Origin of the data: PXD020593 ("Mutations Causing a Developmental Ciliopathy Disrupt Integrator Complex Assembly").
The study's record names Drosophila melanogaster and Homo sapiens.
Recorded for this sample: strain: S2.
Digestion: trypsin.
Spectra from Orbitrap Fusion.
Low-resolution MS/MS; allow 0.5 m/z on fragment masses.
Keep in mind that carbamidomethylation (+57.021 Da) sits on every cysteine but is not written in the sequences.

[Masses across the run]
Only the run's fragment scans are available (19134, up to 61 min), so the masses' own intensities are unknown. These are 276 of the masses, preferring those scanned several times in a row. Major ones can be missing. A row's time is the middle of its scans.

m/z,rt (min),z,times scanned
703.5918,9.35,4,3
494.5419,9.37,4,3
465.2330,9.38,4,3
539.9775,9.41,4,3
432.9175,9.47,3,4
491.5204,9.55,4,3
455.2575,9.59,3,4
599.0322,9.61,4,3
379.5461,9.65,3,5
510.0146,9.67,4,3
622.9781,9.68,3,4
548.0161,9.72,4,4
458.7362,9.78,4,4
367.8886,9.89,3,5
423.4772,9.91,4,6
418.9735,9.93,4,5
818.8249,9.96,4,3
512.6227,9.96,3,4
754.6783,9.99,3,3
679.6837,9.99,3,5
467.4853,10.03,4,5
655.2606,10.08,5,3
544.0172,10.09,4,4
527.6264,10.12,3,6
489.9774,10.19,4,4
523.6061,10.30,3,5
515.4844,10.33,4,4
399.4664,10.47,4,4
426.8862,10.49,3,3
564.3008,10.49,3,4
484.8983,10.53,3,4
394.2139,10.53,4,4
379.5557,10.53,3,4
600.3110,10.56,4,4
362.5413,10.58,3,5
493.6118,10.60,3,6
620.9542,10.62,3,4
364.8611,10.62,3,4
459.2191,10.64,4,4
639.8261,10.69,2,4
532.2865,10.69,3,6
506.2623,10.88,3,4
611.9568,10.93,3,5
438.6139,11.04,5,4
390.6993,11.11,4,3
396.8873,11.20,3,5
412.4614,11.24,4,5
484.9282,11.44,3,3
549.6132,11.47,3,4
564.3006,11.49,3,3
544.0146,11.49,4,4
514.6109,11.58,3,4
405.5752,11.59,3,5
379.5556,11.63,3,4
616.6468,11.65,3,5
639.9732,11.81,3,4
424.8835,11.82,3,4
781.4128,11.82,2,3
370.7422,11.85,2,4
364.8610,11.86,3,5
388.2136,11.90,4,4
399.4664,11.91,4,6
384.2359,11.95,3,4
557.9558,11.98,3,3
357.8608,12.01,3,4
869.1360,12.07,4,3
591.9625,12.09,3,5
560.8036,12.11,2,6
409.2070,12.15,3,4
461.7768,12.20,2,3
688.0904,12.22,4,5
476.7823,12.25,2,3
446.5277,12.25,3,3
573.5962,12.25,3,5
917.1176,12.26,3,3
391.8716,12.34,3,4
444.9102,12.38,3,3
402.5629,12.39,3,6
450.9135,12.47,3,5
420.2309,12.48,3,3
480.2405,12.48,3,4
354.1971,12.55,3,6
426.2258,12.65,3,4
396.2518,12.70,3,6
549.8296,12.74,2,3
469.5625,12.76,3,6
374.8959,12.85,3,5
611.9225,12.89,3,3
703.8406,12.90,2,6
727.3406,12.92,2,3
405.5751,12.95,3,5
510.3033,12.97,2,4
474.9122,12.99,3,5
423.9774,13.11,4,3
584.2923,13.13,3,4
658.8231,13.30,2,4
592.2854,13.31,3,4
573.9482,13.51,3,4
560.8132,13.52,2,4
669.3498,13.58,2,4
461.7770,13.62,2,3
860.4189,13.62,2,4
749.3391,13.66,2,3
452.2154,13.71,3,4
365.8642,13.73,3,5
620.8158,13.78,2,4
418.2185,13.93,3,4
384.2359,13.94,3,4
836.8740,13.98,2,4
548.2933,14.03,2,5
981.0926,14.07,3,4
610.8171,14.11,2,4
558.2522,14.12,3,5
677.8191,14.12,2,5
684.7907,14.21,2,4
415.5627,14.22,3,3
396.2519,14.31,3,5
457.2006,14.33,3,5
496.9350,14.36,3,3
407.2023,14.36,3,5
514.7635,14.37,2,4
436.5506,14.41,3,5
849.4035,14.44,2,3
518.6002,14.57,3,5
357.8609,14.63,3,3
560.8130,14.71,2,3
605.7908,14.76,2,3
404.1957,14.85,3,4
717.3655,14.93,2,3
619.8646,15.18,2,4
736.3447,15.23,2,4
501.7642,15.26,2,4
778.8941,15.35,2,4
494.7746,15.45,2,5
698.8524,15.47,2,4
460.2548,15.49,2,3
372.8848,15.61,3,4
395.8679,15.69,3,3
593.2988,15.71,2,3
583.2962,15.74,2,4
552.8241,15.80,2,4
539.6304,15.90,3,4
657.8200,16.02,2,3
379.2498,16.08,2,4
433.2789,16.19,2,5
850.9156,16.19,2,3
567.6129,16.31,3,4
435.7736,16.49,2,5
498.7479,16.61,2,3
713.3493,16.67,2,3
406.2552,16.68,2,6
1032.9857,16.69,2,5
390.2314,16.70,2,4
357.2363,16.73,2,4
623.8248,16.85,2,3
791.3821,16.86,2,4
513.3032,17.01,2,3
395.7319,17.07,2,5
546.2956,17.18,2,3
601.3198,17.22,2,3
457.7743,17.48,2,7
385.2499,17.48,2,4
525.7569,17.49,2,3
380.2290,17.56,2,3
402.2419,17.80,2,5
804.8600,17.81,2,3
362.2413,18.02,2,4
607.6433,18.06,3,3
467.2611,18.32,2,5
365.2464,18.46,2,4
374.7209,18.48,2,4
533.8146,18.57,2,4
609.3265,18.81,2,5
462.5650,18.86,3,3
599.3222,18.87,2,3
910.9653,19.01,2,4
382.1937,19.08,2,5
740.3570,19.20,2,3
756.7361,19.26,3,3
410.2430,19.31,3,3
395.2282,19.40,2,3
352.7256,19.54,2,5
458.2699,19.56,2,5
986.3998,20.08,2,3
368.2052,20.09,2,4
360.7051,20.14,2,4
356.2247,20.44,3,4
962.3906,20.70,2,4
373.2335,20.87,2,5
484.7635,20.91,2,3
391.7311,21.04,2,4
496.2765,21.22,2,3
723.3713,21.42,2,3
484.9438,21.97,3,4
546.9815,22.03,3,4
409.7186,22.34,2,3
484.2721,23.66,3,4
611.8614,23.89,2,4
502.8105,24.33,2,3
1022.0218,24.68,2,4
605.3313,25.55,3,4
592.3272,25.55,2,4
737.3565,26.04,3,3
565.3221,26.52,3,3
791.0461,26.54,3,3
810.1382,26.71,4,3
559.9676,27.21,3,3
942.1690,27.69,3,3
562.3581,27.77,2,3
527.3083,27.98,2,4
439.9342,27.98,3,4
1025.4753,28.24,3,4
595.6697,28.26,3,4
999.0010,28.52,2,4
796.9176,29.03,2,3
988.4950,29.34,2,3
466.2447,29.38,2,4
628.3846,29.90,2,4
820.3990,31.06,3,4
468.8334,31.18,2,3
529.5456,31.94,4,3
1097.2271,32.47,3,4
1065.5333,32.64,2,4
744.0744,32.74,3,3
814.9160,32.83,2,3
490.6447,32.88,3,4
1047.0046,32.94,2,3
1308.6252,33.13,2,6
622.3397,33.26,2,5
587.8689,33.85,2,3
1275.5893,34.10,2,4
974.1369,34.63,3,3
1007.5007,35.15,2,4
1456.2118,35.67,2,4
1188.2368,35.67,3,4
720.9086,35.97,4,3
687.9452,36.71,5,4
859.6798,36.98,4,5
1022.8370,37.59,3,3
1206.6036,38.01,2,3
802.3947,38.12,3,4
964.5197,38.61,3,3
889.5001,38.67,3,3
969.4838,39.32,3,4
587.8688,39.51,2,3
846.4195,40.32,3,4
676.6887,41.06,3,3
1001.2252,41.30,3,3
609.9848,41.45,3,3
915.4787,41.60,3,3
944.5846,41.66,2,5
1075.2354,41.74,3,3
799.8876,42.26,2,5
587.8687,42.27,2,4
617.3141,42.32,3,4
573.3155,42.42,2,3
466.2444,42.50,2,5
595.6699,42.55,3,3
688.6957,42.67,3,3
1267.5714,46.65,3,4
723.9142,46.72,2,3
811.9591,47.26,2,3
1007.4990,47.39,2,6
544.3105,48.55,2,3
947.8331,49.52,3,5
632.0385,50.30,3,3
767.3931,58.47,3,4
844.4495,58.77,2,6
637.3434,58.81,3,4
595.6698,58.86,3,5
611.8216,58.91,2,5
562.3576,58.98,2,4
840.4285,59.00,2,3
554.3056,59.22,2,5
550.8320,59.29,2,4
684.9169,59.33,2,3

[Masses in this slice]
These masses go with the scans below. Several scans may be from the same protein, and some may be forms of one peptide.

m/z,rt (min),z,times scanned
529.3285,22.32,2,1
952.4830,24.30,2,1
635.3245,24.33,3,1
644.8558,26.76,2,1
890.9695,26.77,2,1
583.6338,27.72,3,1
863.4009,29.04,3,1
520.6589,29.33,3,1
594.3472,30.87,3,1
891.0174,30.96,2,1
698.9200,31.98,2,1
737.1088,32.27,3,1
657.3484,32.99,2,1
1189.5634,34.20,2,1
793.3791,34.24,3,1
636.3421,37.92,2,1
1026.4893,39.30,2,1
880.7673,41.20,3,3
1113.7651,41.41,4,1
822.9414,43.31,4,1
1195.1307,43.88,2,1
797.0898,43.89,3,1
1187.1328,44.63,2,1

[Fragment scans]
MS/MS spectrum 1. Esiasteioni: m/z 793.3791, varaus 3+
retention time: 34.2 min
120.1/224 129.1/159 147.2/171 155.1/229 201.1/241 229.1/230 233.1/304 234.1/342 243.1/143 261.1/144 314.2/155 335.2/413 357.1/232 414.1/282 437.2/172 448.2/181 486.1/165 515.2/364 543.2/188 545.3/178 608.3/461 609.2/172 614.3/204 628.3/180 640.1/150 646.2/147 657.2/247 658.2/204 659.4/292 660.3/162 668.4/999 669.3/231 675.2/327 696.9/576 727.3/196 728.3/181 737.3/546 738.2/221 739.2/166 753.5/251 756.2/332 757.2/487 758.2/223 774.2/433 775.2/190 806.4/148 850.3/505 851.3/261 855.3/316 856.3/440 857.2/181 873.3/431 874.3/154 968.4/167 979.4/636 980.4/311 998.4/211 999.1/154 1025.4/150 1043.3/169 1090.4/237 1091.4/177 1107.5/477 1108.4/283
Peptide candidates:
* QSNTEDVVLGPMQELECLTSK: secure, 99%
Labelled peaks:
mz,ion
147.2,y1+
234.1,y2+
335.2,y3+
414.1,b4-NH3+
448.2,y4+
543.2,b5-NH3+
608.3,y5+
609.2,y5+ 13C
657.2,b6-H2O+
659.4,y11-H2O++
668.4,y11++
675.2,b6+
696.9,y12++
737.3,y6+
738.2,y6+ 13C
753.5,y13++
757.2,b7-NH3+
758.2,b7-NH3+ 13C
774.2,b7+
775.2,b7+ 13C
850.3,y7+
851.3,y7+ 13C
855.3,b8-H2O+
856.3,b8-NH3+
857.2,b8-NH3+ 13C
873.3,b8+
874.3,b8+ 13C
968.4,b9-H2O+
979.4,y8+
980.4,y8+ 13C
1025.4,b10-H2O+ or y18++
1043.3,b10+
1090.4,y9-NH3+
1091.4,y9-NH3+ 13C
1107.5,y9+
1108.4,y9+ 13C

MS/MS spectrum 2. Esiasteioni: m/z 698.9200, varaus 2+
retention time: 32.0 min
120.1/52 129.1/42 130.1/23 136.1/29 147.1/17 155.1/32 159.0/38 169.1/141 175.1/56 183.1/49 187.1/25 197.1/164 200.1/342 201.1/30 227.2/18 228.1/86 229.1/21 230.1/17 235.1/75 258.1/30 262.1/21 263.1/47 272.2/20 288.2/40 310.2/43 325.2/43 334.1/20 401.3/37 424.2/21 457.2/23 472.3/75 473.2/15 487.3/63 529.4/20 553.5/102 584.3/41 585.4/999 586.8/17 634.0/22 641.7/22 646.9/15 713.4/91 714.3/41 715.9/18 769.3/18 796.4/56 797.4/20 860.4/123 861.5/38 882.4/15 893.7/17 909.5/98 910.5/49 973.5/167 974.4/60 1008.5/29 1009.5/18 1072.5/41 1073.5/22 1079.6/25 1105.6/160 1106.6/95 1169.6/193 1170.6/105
Peptide candidates:
* NLPVIM(+15.99)QLALLR: secure, 99%
Labelled peaks:
mz,ion
175.1,y1+
200.1,a2+
228.1,b2+
288.2,y2+
325.2,b3+
401.3,y3+
424.2,b4+
472.3,y4+
473.2,y4+ 13C
487.3,y8++
585.4,y5+ or y10++
713.4,y6+
714.3,y6+ 13C
860.4,y7+
861.5,y7+ 13C
973.5,y8+
974.4,y8+ 13C
1169.6,y10+
1170.6,y10+ 13C

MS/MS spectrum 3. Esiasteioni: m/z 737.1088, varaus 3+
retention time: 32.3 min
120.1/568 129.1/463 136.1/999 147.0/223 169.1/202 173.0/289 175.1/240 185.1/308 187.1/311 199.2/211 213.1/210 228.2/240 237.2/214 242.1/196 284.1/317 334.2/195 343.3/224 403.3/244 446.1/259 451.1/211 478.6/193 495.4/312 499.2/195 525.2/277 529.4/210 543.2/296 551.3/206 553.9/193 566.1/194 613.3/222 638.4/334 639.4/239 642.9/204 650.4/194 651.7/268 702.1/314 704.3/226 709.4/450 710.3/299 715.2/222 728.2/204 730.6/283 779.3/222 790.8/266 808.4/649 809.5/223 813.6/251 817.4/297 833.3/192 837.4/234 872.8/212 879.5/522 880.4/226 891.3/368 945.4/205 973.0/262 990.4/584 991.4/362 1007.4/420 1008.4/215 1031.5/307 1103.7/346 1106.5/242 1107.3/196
Peptide candidates:
* YTSLGKLQVLVQAVALLQHK: secure, 99%
Labelled peaks:
mz,ion
129.1,y1-H2O+
136.1,Y immonium
147.0,y1+
237.2,a2+
284.1,y2+
334.2,b3-H2O+
446.1,b8++
525.2,y4+
543.2,b10-H2O++
553.9,y10++
638.4,y5+
650.4,b6+
709.4,y6+
808.4,y7+
809.5,y7+ 13C
879.5,y8+
880.4,y8+ 13C
891.3,b8+
973.0,y18++
990.4,b9+
991.4,b9+ 13C
1007.4,y9+
1008.4,y9+ 13C
1103.7,b10+
1106.5,y10+

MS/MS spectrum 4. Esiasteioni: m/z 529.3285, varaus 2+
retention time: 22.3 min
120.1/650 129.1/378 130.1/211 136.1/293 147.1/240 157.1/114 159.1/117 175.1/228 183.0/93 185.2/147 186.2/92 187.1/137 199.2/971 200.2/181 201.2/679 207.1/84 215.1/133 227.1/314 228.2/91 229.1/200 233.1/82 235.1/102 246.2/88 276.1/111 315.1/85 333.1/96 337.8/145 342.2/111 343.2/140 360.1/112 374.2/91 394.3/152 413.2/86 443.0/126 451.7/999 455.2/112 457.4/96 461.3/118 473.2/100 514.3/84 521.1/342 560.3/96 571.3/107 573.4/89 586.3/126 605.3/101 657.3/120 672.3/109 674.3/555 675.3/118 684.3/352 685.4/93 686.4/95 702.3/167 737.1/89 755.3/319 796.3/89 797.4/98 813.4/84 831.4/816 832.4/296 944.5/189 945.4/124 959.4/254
Peptide candidates:
* IIEETLLVK: secure, 98%
Labelled peaks:
mz,ion
129.1,y1-H2O+
147.1,y1+
199.2,a2+
227.1,b2+
229.1,y2-NH3+
246.2,y2+
455.2,y4-NH3+
521.1,parent-NH3++
573.4,y5+
586.3,b5+
702.3,y6+
813.4,y7-H2O+
831.4,y7+
832.4,y7+ 13C
944.5,y8+
945.4,y8+ 13C

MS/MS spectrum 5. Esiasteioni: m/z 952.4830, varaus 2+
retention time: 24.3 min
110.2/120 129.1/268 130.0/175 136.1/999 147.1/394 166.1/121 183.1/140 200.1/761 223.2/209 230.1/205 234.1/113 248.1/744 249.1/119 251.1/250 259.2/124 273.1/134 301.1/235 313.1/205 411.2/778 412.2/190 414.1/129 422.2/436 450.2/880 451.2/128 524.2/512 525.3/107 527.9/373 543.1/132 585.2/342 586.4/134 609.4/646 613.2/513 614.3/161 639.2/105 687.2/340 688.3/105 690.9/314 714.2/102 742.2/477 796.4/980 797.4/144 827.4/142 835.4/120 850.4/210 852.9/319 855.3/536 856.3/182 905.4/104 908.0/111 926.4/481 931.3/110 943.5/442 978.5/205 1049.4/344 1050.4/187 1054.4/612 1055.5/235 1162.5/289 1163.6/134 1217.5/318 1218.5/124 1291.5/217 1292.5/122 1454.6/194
Peptide candidates:
* AQLHYELAQYYLYTK: secure, 99%
Labelled peaks:
mz,ion
129.1,y1-H2O+
136.1,Y immonium
147.1,y1+
183.1,b2-NH3+
200.1,b2+
230.1,y2-H2O+
248.1,y2+
313.1,b3+
411.2,y3+
412.2,y3+ 13C
450.2,b4+
451.2,b4+ 13C
524.2,y4+
525.3,y4+ 13C
527.9,b9++
585.2,a5+
609.4,b10++
613.2,b5+
614.3,b5+ 13C
687.2,y5+
688.3,y5+ 13C
690.9,b11++
714.2,a6+
742.2,b6+
796.4,y12++
850.4,y6+
852.9,y13++
855.3,b7+
856.3,b7+ 13C
908.0,y14-H2O++
926.4,b8+
943.5,parent-H2O++
978.5,y7+
1049.4,y8+
1050.4,y8+ 13C
1054.4,b9+
1055.5,b9+ 13C
1162.5,y9+
1163.6,y9+ 13C
1217.5,b10+
1218.5,b10+ 13C
1291.5,y10+
1292.5,y10+ 13C
1454.6,y11+

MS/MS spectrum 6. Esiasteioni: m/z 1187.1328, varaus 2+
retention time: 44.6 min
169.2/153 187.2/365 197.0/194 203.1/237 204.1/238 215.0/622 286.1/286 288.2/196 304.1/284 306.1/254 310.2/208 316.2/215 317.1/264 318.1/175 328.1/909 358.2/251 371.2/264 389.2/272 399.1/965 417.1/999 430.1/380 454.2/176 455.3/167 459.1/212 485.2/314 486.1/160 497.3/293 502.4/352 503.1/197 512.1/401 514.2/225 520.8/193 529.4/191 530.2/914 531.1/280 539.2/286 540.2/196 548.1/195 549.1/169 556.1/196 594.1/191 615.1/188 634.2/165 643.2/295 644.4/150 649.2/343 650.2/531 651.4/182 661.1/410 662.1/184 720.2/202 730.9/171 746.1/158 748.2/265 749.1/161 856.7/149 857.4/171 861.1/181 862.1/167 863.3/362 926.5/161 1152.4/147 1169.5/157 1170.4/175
Peptide candidates:
* TLIMAMPVSFLQDFSYVLLGK: secure, 99%
Labelled peaks:
mz,ion
187.2,a2+
197.0,b2-H2O+
204.1,y2+
215.0,b2+
310.2,b3-H2O+
317.1,y3+
328.1,b3+
430.1,y4+
459.1,b4+
512.1,b5-H2O+
530.2,b5+
531.1,b5+ 13C
643.2,b6-H2O+
661.1,b6+
662.1,b6+ 13C
857.4,b8+
926.5,y8+
1169.5,y10+

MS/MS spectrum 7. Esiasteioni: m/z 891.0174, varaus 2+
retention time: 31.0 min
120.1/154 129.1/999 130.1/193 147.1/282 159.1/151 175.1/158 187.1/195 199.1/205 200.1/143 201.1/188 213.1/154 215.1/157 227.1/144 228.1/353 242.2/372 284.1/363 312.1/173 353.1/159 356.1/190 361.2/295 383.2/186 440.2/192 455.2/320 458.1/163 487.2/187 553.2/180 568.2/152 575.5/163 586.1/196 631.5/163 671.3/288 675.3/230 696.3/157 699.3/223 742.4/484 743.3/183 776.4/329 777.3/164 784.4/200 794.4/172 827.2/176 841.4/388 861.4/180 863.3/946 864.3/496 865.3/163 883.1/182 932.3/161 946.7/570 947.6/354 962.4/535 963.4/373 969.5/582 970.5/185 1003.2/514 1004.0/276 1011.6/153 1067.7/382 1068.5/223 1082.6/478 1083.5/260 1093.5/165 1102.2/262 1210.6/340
Peptide candidates:
* ETVQLQLQVAALNVVR: secure, 99%
Labelled peaks:
mz,ion
175.1,y1+
213.1,b2-H2O+
312.1,b3-H2O+
356.1,y3-NH3+
440.2,b4-H2O+
458.1,b4+
487.2,y4+
553.2,b5-H2O+
671.3,y6+
699.3,b6+
742.4,y7+
743.3,y7+ 13C
776.4,y14++
784.4,a7+
794.4,b7-H2O+
841.4,y8+
969.5,y9+
970.5,y9+ 13C
1082.6,y10+
1083.5,y10+ 13C
1093.5,b10-NH3+
1210.6,y11+

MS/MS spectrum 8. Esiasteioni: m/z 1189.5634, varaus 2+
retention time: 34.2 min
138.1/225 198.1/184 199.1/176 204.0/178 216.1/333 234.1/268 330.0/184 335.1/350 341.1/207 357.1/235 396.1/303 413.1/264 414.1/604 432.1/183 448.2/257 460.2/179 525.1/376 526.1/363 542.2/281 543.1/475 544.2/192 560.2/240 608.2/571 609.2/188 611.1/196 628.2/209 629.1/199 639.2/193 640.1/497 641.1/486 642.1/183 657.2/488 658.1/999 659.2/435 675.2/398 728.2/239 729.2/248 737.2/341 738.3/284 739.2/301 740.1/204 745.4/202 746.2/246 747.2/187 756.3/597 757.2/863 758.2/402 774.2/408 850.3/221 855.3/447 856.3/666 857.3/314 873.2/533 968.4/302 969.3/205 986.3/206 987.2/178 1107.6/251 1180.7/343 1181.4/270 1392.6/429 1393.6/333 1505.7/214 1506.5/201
Same neutral mass as scan 1, at another charge and at about the same time. Recurring here: that scan's b8+, y2+, y3+, y4+, y5+, y6+, y7+ and y9+.
Peptide candidates:
* QSNTEDVVLGPMQELECLTSK: secure, 99%
Labelled peaks:
mz,ion
198.1,b2-H2O+
216.1,b2+
234.1,y2+
330.0,b3+
335.1,y3+
413.1,b4-H2O+
414.1,b4-NH3+
448.2,y4+
542.2,b5-H2O+
543.1,b5-NH3+
544.2,b5-NH3+ 13C
560.2,b5+
608.2,y5+
609.2,y5+ 13C
657.2,b6-H2O+
658.1,b6-NH3+
659.2,b6-NH3+ 13C
675.2,b6+
737.2,y6+
746.2,a7+
756.3,b7-H2O+
757.2,b7-NH3+
758.2,b7-NH3+ 13C
774.2,b7+
850.3,y7+
855.3,b8-H2O+
856.3,b8-NH3+
857.3,b8-NH3+ 13C
873.2,b8+
968.4,b9-H2O+
969.3,b9-H2O+ 13C
986.3,b9+
1107.6,y9+
1180.7,parent-H2O++
1181.4,parent-NH3++
1392.6,y12+
1393.6,y12+ 13C
1505.7,y13+
1506.5,y13+ 13C

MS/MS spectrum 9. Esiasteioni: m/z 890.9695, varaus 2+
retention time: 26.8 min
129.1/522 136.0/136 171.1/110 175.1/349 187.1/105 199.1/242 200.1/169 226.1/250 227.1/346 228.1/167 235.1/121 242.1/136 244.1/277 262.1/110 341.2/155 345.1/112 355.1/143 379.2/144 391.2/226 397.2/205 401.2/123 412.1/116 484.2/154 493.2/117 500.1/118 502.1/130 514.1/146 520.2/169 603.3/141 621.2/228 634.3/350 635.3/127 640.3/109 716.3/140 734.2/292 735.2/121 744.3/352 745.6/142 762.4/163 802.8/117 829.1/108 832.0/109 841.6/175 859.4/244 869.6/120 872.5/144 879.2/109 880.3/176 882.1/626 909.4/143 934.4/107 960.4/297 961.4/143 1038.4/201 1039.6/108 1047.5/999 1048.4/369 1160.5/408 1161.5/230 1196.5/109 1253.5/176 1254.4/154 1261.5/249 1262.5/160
Peptide candidates:
* KDFETLSTDTELLLR: secure, 99%
Labelled peaks:
mz,ion
175.1,y1+
226.1,b2-H2O+
227.1,b2-NH3+
244.1,b2+
391.2,b3+
401.2,y3+
502.1,b4-H2O+
514.1,y4+
520.2,b4+
603.3,b5-H2O+
621.2,b5+
634.3,b11++
716.3,b6-H2O+
734.2,b6+
735.2,b6+ 13C
744.3,y6+
859.4,y7+
882.1,parent-H2O++
960.4,y8+
961.4,y8+ 13C
1047.5,y9+
1048.4,y9+ 13C
1160.5,y10+
1161.5,y10+ 13C
1261.5,y11+
1262.5,y11+ 13C

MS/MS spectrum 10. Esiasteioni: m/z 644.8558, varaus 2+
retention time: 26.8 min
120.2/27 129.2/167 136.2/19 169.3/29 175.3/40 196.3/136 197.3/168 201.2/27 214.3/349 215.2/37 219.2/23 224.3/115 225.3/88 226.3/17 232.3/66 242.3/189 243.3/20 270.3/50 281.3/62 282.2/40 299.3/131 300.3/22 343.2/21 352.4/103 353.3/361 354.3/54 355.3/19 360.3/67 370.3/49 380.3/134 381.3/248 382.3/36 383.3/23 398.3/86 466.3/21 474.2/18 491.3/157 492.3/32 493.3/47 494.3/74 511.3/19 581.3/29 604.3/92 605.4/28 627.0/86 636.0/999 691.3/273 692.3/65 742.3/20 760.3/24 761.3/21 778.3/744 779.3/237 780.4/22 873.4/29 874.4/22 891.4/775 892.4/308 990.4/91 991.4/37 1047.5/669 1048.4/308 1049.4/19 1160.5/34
Peptide candidates:
* QLGVLSSIMQGR: secure, 99%
Labelled peaks:
mz,ion
175.3,y1+
214.3,a2+
224.3,b2-H2O+
232.3,y2+
242.3,b2+
281.3,b3-H2O+
299.3,b3+
343.2,y3-NH3+
360.3,y3+
370.3,a4+
380.3,b4-H2O+
381.3,b4-NH3+
382.3,b4-NH3+ 13C
398.3,b4+
474.2,y4-NH3+
491.3,y4+
492.3,y4+ 13C
493.3,b5-H2O+
494.3,b5-NH3+
511.3,b5+
581.3,b6-NH3+
604.3,y5+
605.4,y5+ 13C
636.0,parent-H2O++
691.3,y6+
692.3,y6+ 13C
760.3,y7-H2O+
778.3,y7+
779.3,y7+ 13C
873.4,y8-H2O+
891.4,y8+
892.4,y8+ 13C
990.4,y9+
991.4,y9+ 13C
1047.5,y10+
1048.4,y10+ 13C
1160.5,y11+

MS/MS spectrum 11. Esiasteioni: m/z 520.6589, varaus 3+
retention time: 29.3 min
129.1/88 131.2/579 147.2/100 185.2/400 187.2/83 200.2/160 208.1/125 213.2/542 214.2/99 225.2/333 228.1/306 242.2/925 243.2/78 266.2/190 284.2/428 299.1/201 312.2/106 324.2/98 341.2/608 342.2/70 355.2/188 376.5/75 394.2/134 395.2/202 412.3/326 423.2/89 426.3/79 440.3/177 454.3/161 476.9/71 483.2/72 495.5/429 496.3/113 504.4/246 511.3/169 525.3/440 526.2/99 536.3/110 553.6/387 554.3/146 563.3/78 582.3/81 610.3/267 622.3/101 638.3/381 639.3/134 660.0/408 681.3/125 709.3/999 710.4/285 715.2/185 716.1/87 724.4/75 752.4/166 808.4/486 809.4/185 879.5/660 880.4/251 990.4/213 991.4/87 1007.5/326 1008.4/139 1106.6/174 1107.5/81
Against scan 3, the neutral mass is about 649.35 Da lighter. Shared peaks include scan 3's y4+, y5+, y6+, y7+, y8+, y9+, y10+ and y10++. Moved by the same mass: that scan's b8+ to 242.2 (b2+ here), b9+ to 341.2 (b3+ here), b10+ to 454.3 (b4+ here).
Peptide candidates:
* LQVLVQAVALLQHK: secure, 99%
Labelled peaks:
mz,ion
129.1,y1-H2O+
147.2,y1+
242.2,b2+
266.2,y2-H2O+
284.2,y2+
324.2,b3-NH3+
341.2,b3+
355.2,y6++
376.5,b7++
394.2,y3-H2O+
395.2,y3-NH3+
412.3,y3+
440.3,y8++ or y12+++
454.3,b4+
483.2,y13+++
504.4,y9++
525.3,y4+
526.2,y4+ 13C
536.3,b5-NH3+
554.3,y10++
610.3,y11++
638.3,y5+
639.3,y5+ 13C
660.0,y12++
681.3,b6+
709.3,y6+
710.4,y6+ 13C
752.4,b7+
808.4,y7+
809.4,y7+ 13C
879.5,y8+
880.4,y8+ 13C
1007.5,y9+
1008.4,y9+ 13C
1106.6,y10+
1107.5,y10+ 13C

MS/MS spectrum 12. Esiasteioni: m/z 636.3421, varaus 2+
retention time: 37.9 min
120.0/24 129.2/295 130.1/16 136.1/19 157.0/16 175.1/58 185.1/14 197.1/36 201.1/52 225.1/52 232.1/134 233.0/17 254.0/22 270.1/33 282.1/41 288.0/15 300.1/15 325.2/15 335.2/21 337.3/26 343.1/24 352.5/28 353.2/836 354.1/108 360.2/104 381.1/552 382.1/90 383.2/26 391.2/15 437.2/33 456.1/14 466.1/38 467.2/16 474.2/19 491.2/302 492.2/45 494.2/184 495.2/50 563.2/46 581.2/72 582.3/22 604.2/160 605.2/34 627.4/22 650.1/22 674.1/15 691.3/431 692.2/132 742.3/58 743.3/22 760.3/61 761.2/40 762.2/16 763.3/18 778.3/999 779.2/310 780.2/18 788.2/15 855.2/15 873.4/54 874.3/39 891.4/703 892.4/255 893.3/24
Against scan 10, the neutral mass is about 17.03 Da lighter. Recurring here: that scan's y1+, y2+, y3+, y4+, y5+, y6+, y7+ and y8+. Shifted by that mass: that scan's b2+ to 225.1, b3+ to 282.1, b4+ to 381.1, b5+ to 494.2.
Peptide candidates:
* (-17.03)-QLGVLSSIMQGR: secure, 99%
Labelled peaks:
mz,ion
175.1,y1+
197.1,a2+
225.1,b2+
232.1,y2+
254.0,a3+
282.1,b3+
343.1,y3-NH3+
353.2,a4+
360.2,y3+
381.1,b4+
382.1,b4+ 13C
491.2,y4+
492.2,y4+ 13C
494.2,b5+
495.2,b5+ 13C
563.2,b6-H2O+
581.2,b6+
582.3,b6+ 13C
604.2,y5+
605.2,y5+ 13C
627.4,parent-H2O++
691.3,y6+
692.2,y6+ 13C
760.3,y7-H2O+
778.3,y7+
779.2,y7+ 13C
873.4,y8-H2O+
891.4,y8+
892.4,y8+ 13C

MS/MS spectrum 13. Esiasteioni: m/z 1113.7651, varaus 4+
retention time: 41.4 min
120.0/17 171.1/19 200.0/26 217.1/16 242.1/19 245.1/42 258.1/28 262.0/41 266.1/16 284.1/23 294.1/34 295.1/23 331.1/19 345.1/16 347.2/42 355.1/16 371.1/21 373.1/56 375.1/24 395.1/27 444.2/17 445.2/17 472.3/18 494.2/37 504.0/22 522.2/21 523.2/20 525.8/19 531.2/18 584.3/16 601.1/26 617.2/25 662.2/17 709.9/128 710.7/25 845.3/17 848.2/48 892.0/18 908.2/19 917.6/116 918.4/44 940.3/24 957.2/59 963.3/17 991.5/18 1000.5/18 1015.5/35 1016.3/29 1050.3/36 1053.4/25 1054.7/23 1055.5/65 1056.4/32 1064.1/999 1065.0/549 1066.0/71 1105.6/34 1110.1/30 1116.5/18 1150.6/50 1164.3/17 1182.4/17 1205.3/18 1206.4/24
Peptide candidates:
* GFGLFSSDELQDIDEQMLQATPPVPTNSLASLSDWMCHSK: probable, 90%
Labelled peaks:
mz,ion
262.0,b3+
371.1,y3+
375.1,b4+
494.2,a5+
522.2,b5+
709.9,y19+++
848.2,y6+
917.6,y16++
940.3,b9+
1050.3,y8+
1053.4,b10+
1064.1,y19++
1105.6,y20-H2O++

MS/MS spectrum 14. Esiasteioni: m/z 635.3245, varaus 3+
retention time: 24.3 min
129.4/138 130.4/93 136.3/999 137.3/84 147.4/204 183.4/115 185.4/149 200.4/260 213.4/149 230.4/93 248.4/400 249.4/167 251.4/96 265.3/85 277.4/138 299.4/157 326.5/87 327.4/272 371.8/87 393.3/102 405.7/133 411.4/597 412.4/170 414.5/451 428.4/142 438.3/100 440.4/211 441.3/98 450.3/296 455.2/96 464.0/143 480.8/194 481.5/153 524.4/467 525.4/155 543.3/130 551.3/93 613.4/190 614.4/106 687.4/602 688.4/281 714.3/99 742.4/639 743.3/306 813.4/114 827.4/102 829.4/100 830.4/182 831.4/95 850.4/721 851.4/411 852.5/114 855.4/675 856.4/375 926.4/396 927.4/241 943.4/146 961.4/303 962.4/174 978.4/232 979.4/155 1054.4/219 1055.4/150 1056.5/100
Same neutral mass as scan 5, at another charge and at about the same time. Recurring here: scan 5's b8+, b9+, y2+, y3+, y4+, y5+, y6+ and y7+.
Peptide candidates:
* AQLHYELAQYYLYTK: secure, 99%
Labelled peaks:
mz,ion
136.3,Y immonium
248.4,y2+
371.8,b6++
393.3,y3-H2O+
411.4,y3+
412.4,y3+ 13C
428.4,b7++
450.3,b4+
464.0,b8++
524.4,y4+
613.4,b5+
687.4,y5+
688.4,y5+ 13C
742.4,b6+
743.3,b6+ 13C
850.4,y6+
851.4,y6+ 13C
855.4,b7+
856.4,b7+ 13C
926.4,b8+
927.4,b8+ 13C
978.4,y7+
979.4,y7+ 13C
1054.4,b9+
1055.4,b9+ 13C

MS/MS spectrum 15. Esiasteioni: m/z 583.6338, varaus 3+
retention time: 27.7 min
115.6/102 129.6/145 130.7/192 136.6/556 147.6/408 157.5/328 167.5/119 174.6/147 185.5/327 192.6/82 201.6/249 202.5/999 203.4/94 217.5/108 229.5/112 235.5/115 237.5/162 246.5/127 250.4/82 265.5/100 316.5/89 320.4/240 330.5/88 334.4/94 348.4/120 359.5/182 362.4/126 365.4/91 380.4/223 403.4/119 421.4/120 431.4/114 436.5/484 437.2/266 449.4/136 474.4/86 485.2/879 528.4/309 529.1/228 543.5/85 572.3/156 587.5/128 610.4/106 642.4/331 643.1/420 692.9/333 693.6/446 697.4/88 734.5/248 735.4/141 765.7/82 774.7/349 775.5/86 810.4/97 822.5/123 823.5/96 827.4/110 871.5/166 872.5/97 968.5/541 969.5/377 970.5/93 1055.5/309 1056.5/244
Peptide candidates:
* SNYTDISPHFLDLVK: secure, 99%
Labelled peaks:
mz,ion
436.5,y7++
474.4,y4+
485.2,y8++
528.4,y9++
587.5,y5+
642.4,y11++
692.9,y12++
734.5,y6+
735.4,y6+ 13C
774.7,y13++
871.5,y7+
872.5,y7+ 13C
968.5,y8+
969.5,y8+ 13C
1055.5,y9+
1056.5,y9+ 13C

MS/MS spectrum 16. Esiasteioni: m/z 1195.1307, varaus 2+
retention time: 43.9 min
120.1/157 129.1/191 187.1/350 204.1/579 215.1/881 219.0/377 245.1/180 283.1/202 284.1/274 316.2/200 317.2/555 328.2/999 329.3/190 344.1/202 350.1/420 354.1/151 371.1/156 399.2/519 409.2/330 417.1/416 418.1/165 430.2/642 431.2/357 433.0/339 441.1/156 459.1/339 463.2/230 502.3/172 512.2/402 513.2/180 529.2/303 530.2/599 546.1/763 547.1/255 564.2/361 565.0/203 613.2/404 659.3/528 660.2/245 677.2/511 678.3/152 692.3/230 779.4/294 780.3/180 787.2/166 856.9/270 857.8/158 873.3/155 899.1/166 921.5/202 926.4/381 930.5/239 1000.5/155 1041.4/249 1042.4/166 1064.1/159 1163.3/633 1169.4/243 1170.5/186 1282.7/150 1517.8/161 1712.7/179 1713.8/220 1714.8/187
Against scan 6, this peptide measures about 16.00 Da heavier. Recurring here: that scan's b2+, b3+, b4+, b5+, y2+, y3+, y4+ and y8+. Moved by the same mass: scan 6's b6+ to 677.2, b8+ to 873.3.
Peptide candidates:
* TLIMAM(+15.99)PVSFLQDFSYVLLGK: secure, 99%
Labelled peaks:
mz,ion
120.1,F immonium
129.1,y1-H2O+
187.1,a2+
204.1,y2+
215.1,b2+
317.2,y3+
328.2,b3+
430.2,y4+
441.1,b4-H2O+
459.1,b4+
502.3,a5+
512.2,b5-H2O+
513.2,b5-H2O+ 13C
529.2,y5+
530.2,b5+
659.3,b6-H2O+
660.2,b6-H2O+ 13C
677.2,b6+
678.3,b6+ 13C
692.3,y6+
779.4,y7+
780.3,y7+ 13C
856.9,y15++
873.3,b8+
921.5,y16-H2O++
926.4,y8+
930.5,y16++
1041.4,y9+
1042.4,y9+ 13C
1282.7,y11+
1712.7,y15+
1713.8,y15+ 13C

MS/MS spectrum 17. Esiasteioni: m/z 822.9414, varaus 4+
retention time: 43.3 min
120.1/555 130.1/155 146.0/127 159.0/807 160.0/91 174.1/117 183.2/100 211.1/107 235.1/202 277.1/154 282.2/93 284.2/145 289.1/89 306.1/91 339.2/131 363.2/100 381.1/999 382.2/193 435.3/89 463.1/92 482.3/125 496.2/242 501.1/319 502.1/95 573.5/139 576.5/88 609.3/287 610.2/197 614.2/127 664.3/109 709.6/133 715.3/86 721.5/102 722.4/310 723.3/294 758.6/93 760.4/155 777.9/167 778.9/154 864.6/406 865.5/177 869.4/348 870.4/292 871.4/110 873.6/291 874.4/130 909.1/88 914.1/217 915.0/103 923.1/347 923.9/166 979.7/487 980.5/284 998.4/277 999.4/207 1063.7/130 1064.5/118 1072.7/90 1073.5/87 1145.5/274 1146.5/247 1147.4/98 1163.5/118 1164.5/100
Peptide candidates:
* (+42.01)-MDDPLKPKPVPLAAETVLWFEFLLDPHK: secure, 99%
Labelled peaks:
mz,ion
120.1,F immonium
130.1,y1-NH3+
146.0,a1+
159.0,W immonium
174.1,b1+
284.2,y2+
289.1,b2+
381.1,y3+
382.2,y3+ 13C
435.3,y7++
496.2,y4+
501.1,b4+
502.1,b4+ 13C
609.3,y5+
614.2,b5+
722.4,y6+
758.6,b14++
864.6,b16-H2O++
869.4,y7+
873.6,b16++
914.1,b17-H2O++ or y15-H2O++
923.1,b17++ or y15++
979.7,b18++
998.4,y8+
999.4,y8+ 13C
1063.7,y18++ or b19-H2O++
1072.7,b19++
1145.5,y9+
1163.5,b10+
1164.5,b10+ 13C

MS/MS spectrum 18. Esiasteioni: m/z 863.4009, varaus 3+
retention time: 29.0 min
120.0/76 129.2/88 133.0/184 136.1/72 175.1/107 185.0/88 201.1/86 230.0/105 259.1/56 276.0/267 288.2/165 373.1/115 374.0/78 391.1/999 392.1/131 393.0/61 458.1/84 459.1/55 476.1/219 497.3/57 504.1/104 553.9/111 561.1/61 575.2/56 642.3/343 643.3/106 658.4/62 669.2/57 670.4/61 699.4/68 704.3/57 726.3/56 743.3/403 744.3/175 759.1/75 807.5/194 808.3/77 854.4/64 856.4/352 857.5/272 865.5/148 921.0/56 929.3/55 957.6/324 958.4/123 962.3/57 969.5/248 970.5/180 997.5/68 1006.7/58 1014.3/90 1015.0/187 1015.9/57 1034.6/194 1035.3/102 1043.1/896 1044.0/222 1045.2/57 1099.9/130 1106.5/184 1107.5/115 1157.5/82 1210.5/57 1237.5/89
Peptide candidates:
* CDDIGNGQNYDVMHLITPQELR: secure, 99%
Labelled peaks:
mz,ion
133.0,a1+
136.1,Y immonium
175.1,y1+
276.0,b2+
288.2,y2+
373.1,b3-H2O+
391.1,b3+
392.1,b3+ 13C
476.1,a4+
504.1,b4+
553.9,y9++
561.1,b5+
642.3,y5+
643.3,y5+ 13C
704.3,a7+
743.3,y6+
744.3,y6+ 13C
856.4,y7+
957.6,y16++
969.5,y8+
970.5,y8+ 13C
1015.0,y17++
1043.1,y18++
1099.9,y19++
1106.5,y9+
1107.5,y9+ 13C
1157.5,y20++
1237.5,y10+

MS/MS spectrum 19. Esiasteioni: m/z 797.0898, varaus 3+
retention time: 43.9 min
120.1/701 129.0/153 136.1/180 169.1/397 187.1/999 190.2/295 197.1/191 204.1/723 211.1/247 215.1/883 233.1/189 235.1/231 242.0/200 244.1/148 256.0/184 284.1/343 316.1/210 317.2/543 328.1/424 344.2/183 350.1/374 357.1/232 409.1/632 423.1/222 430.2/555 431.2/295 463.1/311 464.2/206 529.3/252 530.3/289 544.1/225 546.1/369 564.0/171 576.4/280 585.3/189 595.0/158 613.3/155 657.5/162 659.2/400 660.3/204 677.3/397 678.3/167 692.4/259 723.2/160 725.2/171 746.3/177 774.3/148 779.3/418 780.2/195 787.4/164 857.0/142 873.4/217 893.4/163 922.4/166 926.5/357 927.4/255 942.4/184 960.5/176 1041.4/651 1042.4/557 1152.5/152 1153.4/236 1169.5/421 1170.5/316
The same neutral mass as scan 16, at another charge and at about the same time. The peaks in common include scan 16's y3+, y4+, y5+, y6+, y7+, y8+, y9+ and y15++.
Peptide candidates:
* TLIMAM(+15.99)PVSFLQDFSYVLLGK: uncertain, 55%
* TLIM(+15.99)AMPVSFLQDFSYVLLGK: uncertain, 40%
Too few site-determining ions to place the modification firmly.
Labelled peaks for the first candidate:
mz,ion
120.1,F immonium
129.0,y1-H2O+
136.1,Y immonium
187.1,a2+
197.1,b2-H2O+
204.1,y2+
215.1,b2+
317.2,y3+
328.1,b3+
430.2,y4+
529.3,y5+
530.3,b5+
576.4,y10-H2O++
585.3,y10++
677.3,b6+
678.3,b6+ 13C
692.4,y6+
774.3,b7+
779.3,y7+
780.2,y7+ 13C
857.0,y15++
873.4,b8+
926.5,y8+
927.4,y8+ 13C
942.4,b9-H2O+
960.5,b9+
1041.4,y9+
1169.5,y10+
1170.5,y10+ 13C

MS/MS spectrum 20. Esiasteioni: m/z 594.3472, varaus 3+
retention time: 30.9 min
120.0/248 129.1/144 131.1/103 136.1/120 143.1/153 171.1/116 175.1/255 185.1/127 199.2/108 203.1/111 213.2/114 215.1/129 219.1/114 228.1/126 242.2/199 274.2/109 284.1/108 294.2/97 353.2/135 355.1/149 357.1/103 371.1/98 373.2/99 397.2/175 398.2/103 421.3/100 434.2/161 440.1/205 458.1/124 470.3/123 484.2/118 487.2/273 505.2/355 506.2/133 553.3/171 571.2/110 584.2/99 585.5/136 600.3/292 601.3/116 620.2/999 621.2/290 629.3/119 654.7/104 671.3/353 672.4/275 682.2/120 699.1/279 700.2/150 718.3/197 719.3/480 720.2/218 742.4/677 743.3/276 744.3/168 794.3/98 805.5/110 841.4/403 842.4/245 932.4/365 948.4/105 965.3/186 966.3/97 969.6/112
Same neutral mass as scan 7, in a different charge state and at about the same time. Recurring here: scan 7's b4+, y1+, y4+, y6+, y7+, y8+ and y9+.
Peptide candidates:
* ETVQLQLQVAALNVVR: secure, 99%
Labelled peaks:
mz,ion
175.1,y1+
203.1,a2+
274.2,y2+
373.2,y3+
421.3,y8++
440.1,b4-H2O+
458.1,b4+
487.2,y4+
553.3,b5-H2O+
571.2,b5+
600.3,y5+
601.3,y5+ 13C
671.3,y6+
742.4,y7+
743.3,y7+ 13C
841.4,y8+
842.4,y8+ 13C
969.6,y9+

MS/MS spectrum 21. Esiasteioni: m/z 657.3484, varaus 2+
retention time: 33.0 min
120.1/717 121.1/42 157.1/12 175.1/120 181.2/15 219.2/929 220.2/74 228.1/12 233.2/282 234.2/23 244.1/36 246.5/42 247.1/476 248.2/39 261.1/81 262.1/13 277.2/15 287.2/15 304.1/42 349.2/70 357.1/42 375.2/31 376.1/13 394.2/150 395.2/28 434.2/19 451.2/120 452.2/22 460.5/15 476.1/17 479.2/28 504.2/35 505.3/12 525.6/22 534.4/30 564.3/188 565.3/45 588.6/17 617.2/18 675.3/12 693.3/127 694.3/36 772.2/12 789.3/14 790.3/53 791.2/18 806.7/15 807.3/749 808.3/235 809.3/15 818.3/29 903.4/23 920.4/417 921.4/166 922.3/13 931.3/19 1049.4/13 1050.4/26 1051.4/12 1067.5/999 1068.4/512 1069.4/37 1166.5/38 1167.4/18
Peptide candidates:
* FVFINELFER: secure, 99%
Labelled peaks:
mz,ion
175.1,y1+
219.2,a2+
247.1,b2+
304.1,y2+
394.2,b3+
395.2,b3+ 13C
451.2,y3+
452.2,y3+ 13C
479.2,a4+
534.4,y8++
564.3,y4+
565.3,y4+ 13C
693.3,y5+
694.3,y5+ 13C
790.3,y6-NH3+
791.2,y6-NH3+ 13C
807.3,y6+
808.3,y6+ 13C
903.4,y7-NH3+
920.4,y7+
921.4,y7+ 13C
1050.4,y8-NH3+
1051.4,y8-NH3+ 13C
1067.5,y8+
1068.4,y8+ 13C
1166.5,y9+
1167.4,y9+ 13C

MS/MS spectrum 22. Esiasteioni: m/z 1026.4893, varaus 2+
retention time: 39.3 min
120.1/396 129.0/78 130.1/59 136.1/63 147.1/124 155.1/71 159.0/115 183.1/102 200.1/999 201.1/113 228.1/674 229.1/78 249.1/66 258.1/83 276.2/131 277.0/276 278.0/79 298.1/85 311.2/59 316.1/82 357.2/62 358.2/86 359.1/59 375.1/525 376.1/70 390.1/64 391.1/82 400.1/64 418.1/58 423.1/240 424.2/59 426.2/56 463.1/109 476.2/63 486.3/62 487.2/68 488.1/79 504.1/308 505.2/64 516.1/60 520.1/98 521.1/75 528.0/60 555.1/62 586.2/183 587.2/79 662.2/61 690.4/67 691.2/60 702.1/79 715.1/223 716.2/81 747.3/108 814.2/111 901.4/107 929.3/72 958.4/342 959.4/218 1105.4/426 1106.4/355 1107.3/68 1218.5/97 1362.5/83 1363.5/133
Peptide candidates:
* NIFEWGSIFGSVEYFEK: secure, 99%
Labelled peaks:
mz,ion
120.1,F immonium
129.0,y1-H2O+
136.1,Y immonium
147.1,y1+
159.0,W immonium
200.1,a2+
228.1,b2+
258.1,y2-H2O+
276.2,y2+
357.2,b3-H2O+
358.2,b3-NH3+
375.1,b3+
376.1,b3+ 13C
423.1,y3+
424.2,y3+ 13C
476.2,a4+
486.3,b4-H2O+
487.2,b4-NH3+
504.1,b4+
505.2,b4+ 13C
586.2,y4+
587.2,y4+ 13C
662.2,a5+
690.4,b5+
715.1,y5+
716.2,y5+ 13C
747.3,b6+
814.2,y6+
901.4,y7+
929.3,b8-H2O+
958.4,y8+
959.4,y8+ 13C
1105.4,y9+
1106.4,y9+ 13C
1218.5,y10+
1362.5,y12+

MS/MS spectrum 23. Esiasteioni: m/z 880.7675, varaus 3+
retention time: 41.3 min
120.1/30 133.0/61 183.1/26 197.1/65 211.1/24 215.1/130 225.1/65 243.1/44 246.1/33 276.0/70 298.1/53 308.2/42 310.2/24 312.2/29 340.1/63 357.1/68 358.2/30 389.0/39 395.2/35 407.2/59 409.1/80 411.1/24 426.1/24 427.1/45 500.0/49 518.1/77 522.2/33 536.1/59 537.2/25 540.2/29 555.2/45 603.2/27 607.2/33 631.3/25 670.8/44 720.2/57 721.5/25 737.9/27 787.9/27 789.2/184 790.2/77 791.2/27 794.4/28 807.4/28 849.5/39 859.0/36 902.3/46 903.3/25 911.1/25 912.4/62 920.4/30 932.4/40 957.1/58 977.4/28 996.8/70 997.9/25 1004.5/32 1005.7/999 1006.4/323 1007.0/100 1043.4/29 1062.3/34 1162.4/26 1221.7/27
Peptide candidates:
* ELDCLPPLVEALQEMLPHCTFK: secure, 99%
Labelled peaks:
mz,ion
120.1,F immonium
215.1,a2+
243.1,b2+
276.0,y2-H2O+
340.1,b3-H2O+
518.1,b4+
555.2,y4+
631.3,b5+
737.9,y12++
789.2,y6+
790.2,y6+ 13C
807.4,b7-H2O+
902.3,y7+
903.3,y7+ 13C
920.4,b8-H2O+
957.1,y16++
1005.7,y17++
1043.4,b18++
1162.4,y9+

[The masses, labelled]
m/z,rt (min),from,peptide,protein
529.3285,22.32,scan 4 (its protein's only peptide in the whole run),IIEETLLVK,Arpc2 (rests on one peptide)
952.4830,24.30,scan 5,AQLHYELAQYYLYTK,IntS8
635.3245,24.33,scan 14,AQLHYELAQYYLYTK,IntS8
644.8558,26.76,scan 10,QLGVLSSIMQGR,IntS1
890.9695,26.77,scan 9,KDFETLSTDTELLLR,IntS1
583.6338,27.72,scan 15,SNYTDISPHFLDLVK,IntS1
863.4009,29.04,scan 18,CDDIGNGQNYDVMHLITPQELR,IntS8
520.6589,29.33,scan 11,LQVLVQAVALLQHK,IntS1
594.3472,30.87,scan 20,ETVQLQLQVAALNVVR,IntS8
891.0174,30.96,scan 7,ETVQLQLQVAALNVVR,IntS8
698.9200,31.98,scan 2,NLPVIM(+15.99)QLALLR,IntS8
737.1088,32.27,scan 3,YTSLGKLQVLVQAVALLQHK,IntS1
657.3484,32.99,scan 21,FVFINELFER,IntS1
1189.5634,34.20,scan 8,QSNTEDVVLGPMQELECLTSK,IntS1
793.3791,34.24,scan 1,QSNTEDVVLGPMQELECLTSK,IntS1
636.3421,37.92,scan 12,(-17.03)-QLGVLSSIMQGR,IntS1
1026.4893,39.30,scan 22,NIFEWGSIFGSVEYFEK,IntS8
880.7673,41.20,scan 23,ELDCLPPLVEALQEMLPHCTFK,IntS8
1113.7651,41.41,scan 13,GFGLFSSDELQDIDEQMLQATPPVPTNSLASLSDWMCHSK,IntS8
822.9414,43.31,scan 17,(+42.01)-MDDPLKPKPVPLAAETVLWFEFLLDPHK,IntS8
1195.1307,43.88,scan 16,TLIMAM(+15.99)PVSFLQDFSYVLLGK,IntS8
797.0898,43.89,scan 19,TLIMAM(+15.99)PVSFLQDFSYVLLGK (site uncertain),IntS8
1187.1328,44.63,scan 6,TLIMAMPVSFLQDFSYVLLGK,IntS8

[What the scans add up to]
- Scans 1, 3, 8, 9, 10, 11, 12, 15 and 21: 7 peptides of Integrator complex subunit 1 (IntS1, Q9W1C5). These scans cover residues 1675-1689, 1702-1713, 1813-1832, 1898-1912, 1916-1936 and 1938-1947 of its 2053 residues.
- Scans 2, 5, 6, 7, 13, 14, 16, 17, 18, 19, 20, 22 and 23: 9 peptides of Integrator complex subunit 8 (IntS8, A1ZAK1). These scans cover residues 1-28, 144-155, 263-299, 401-433, 436-457, 486-525 and 578-598 of its 1007 residues.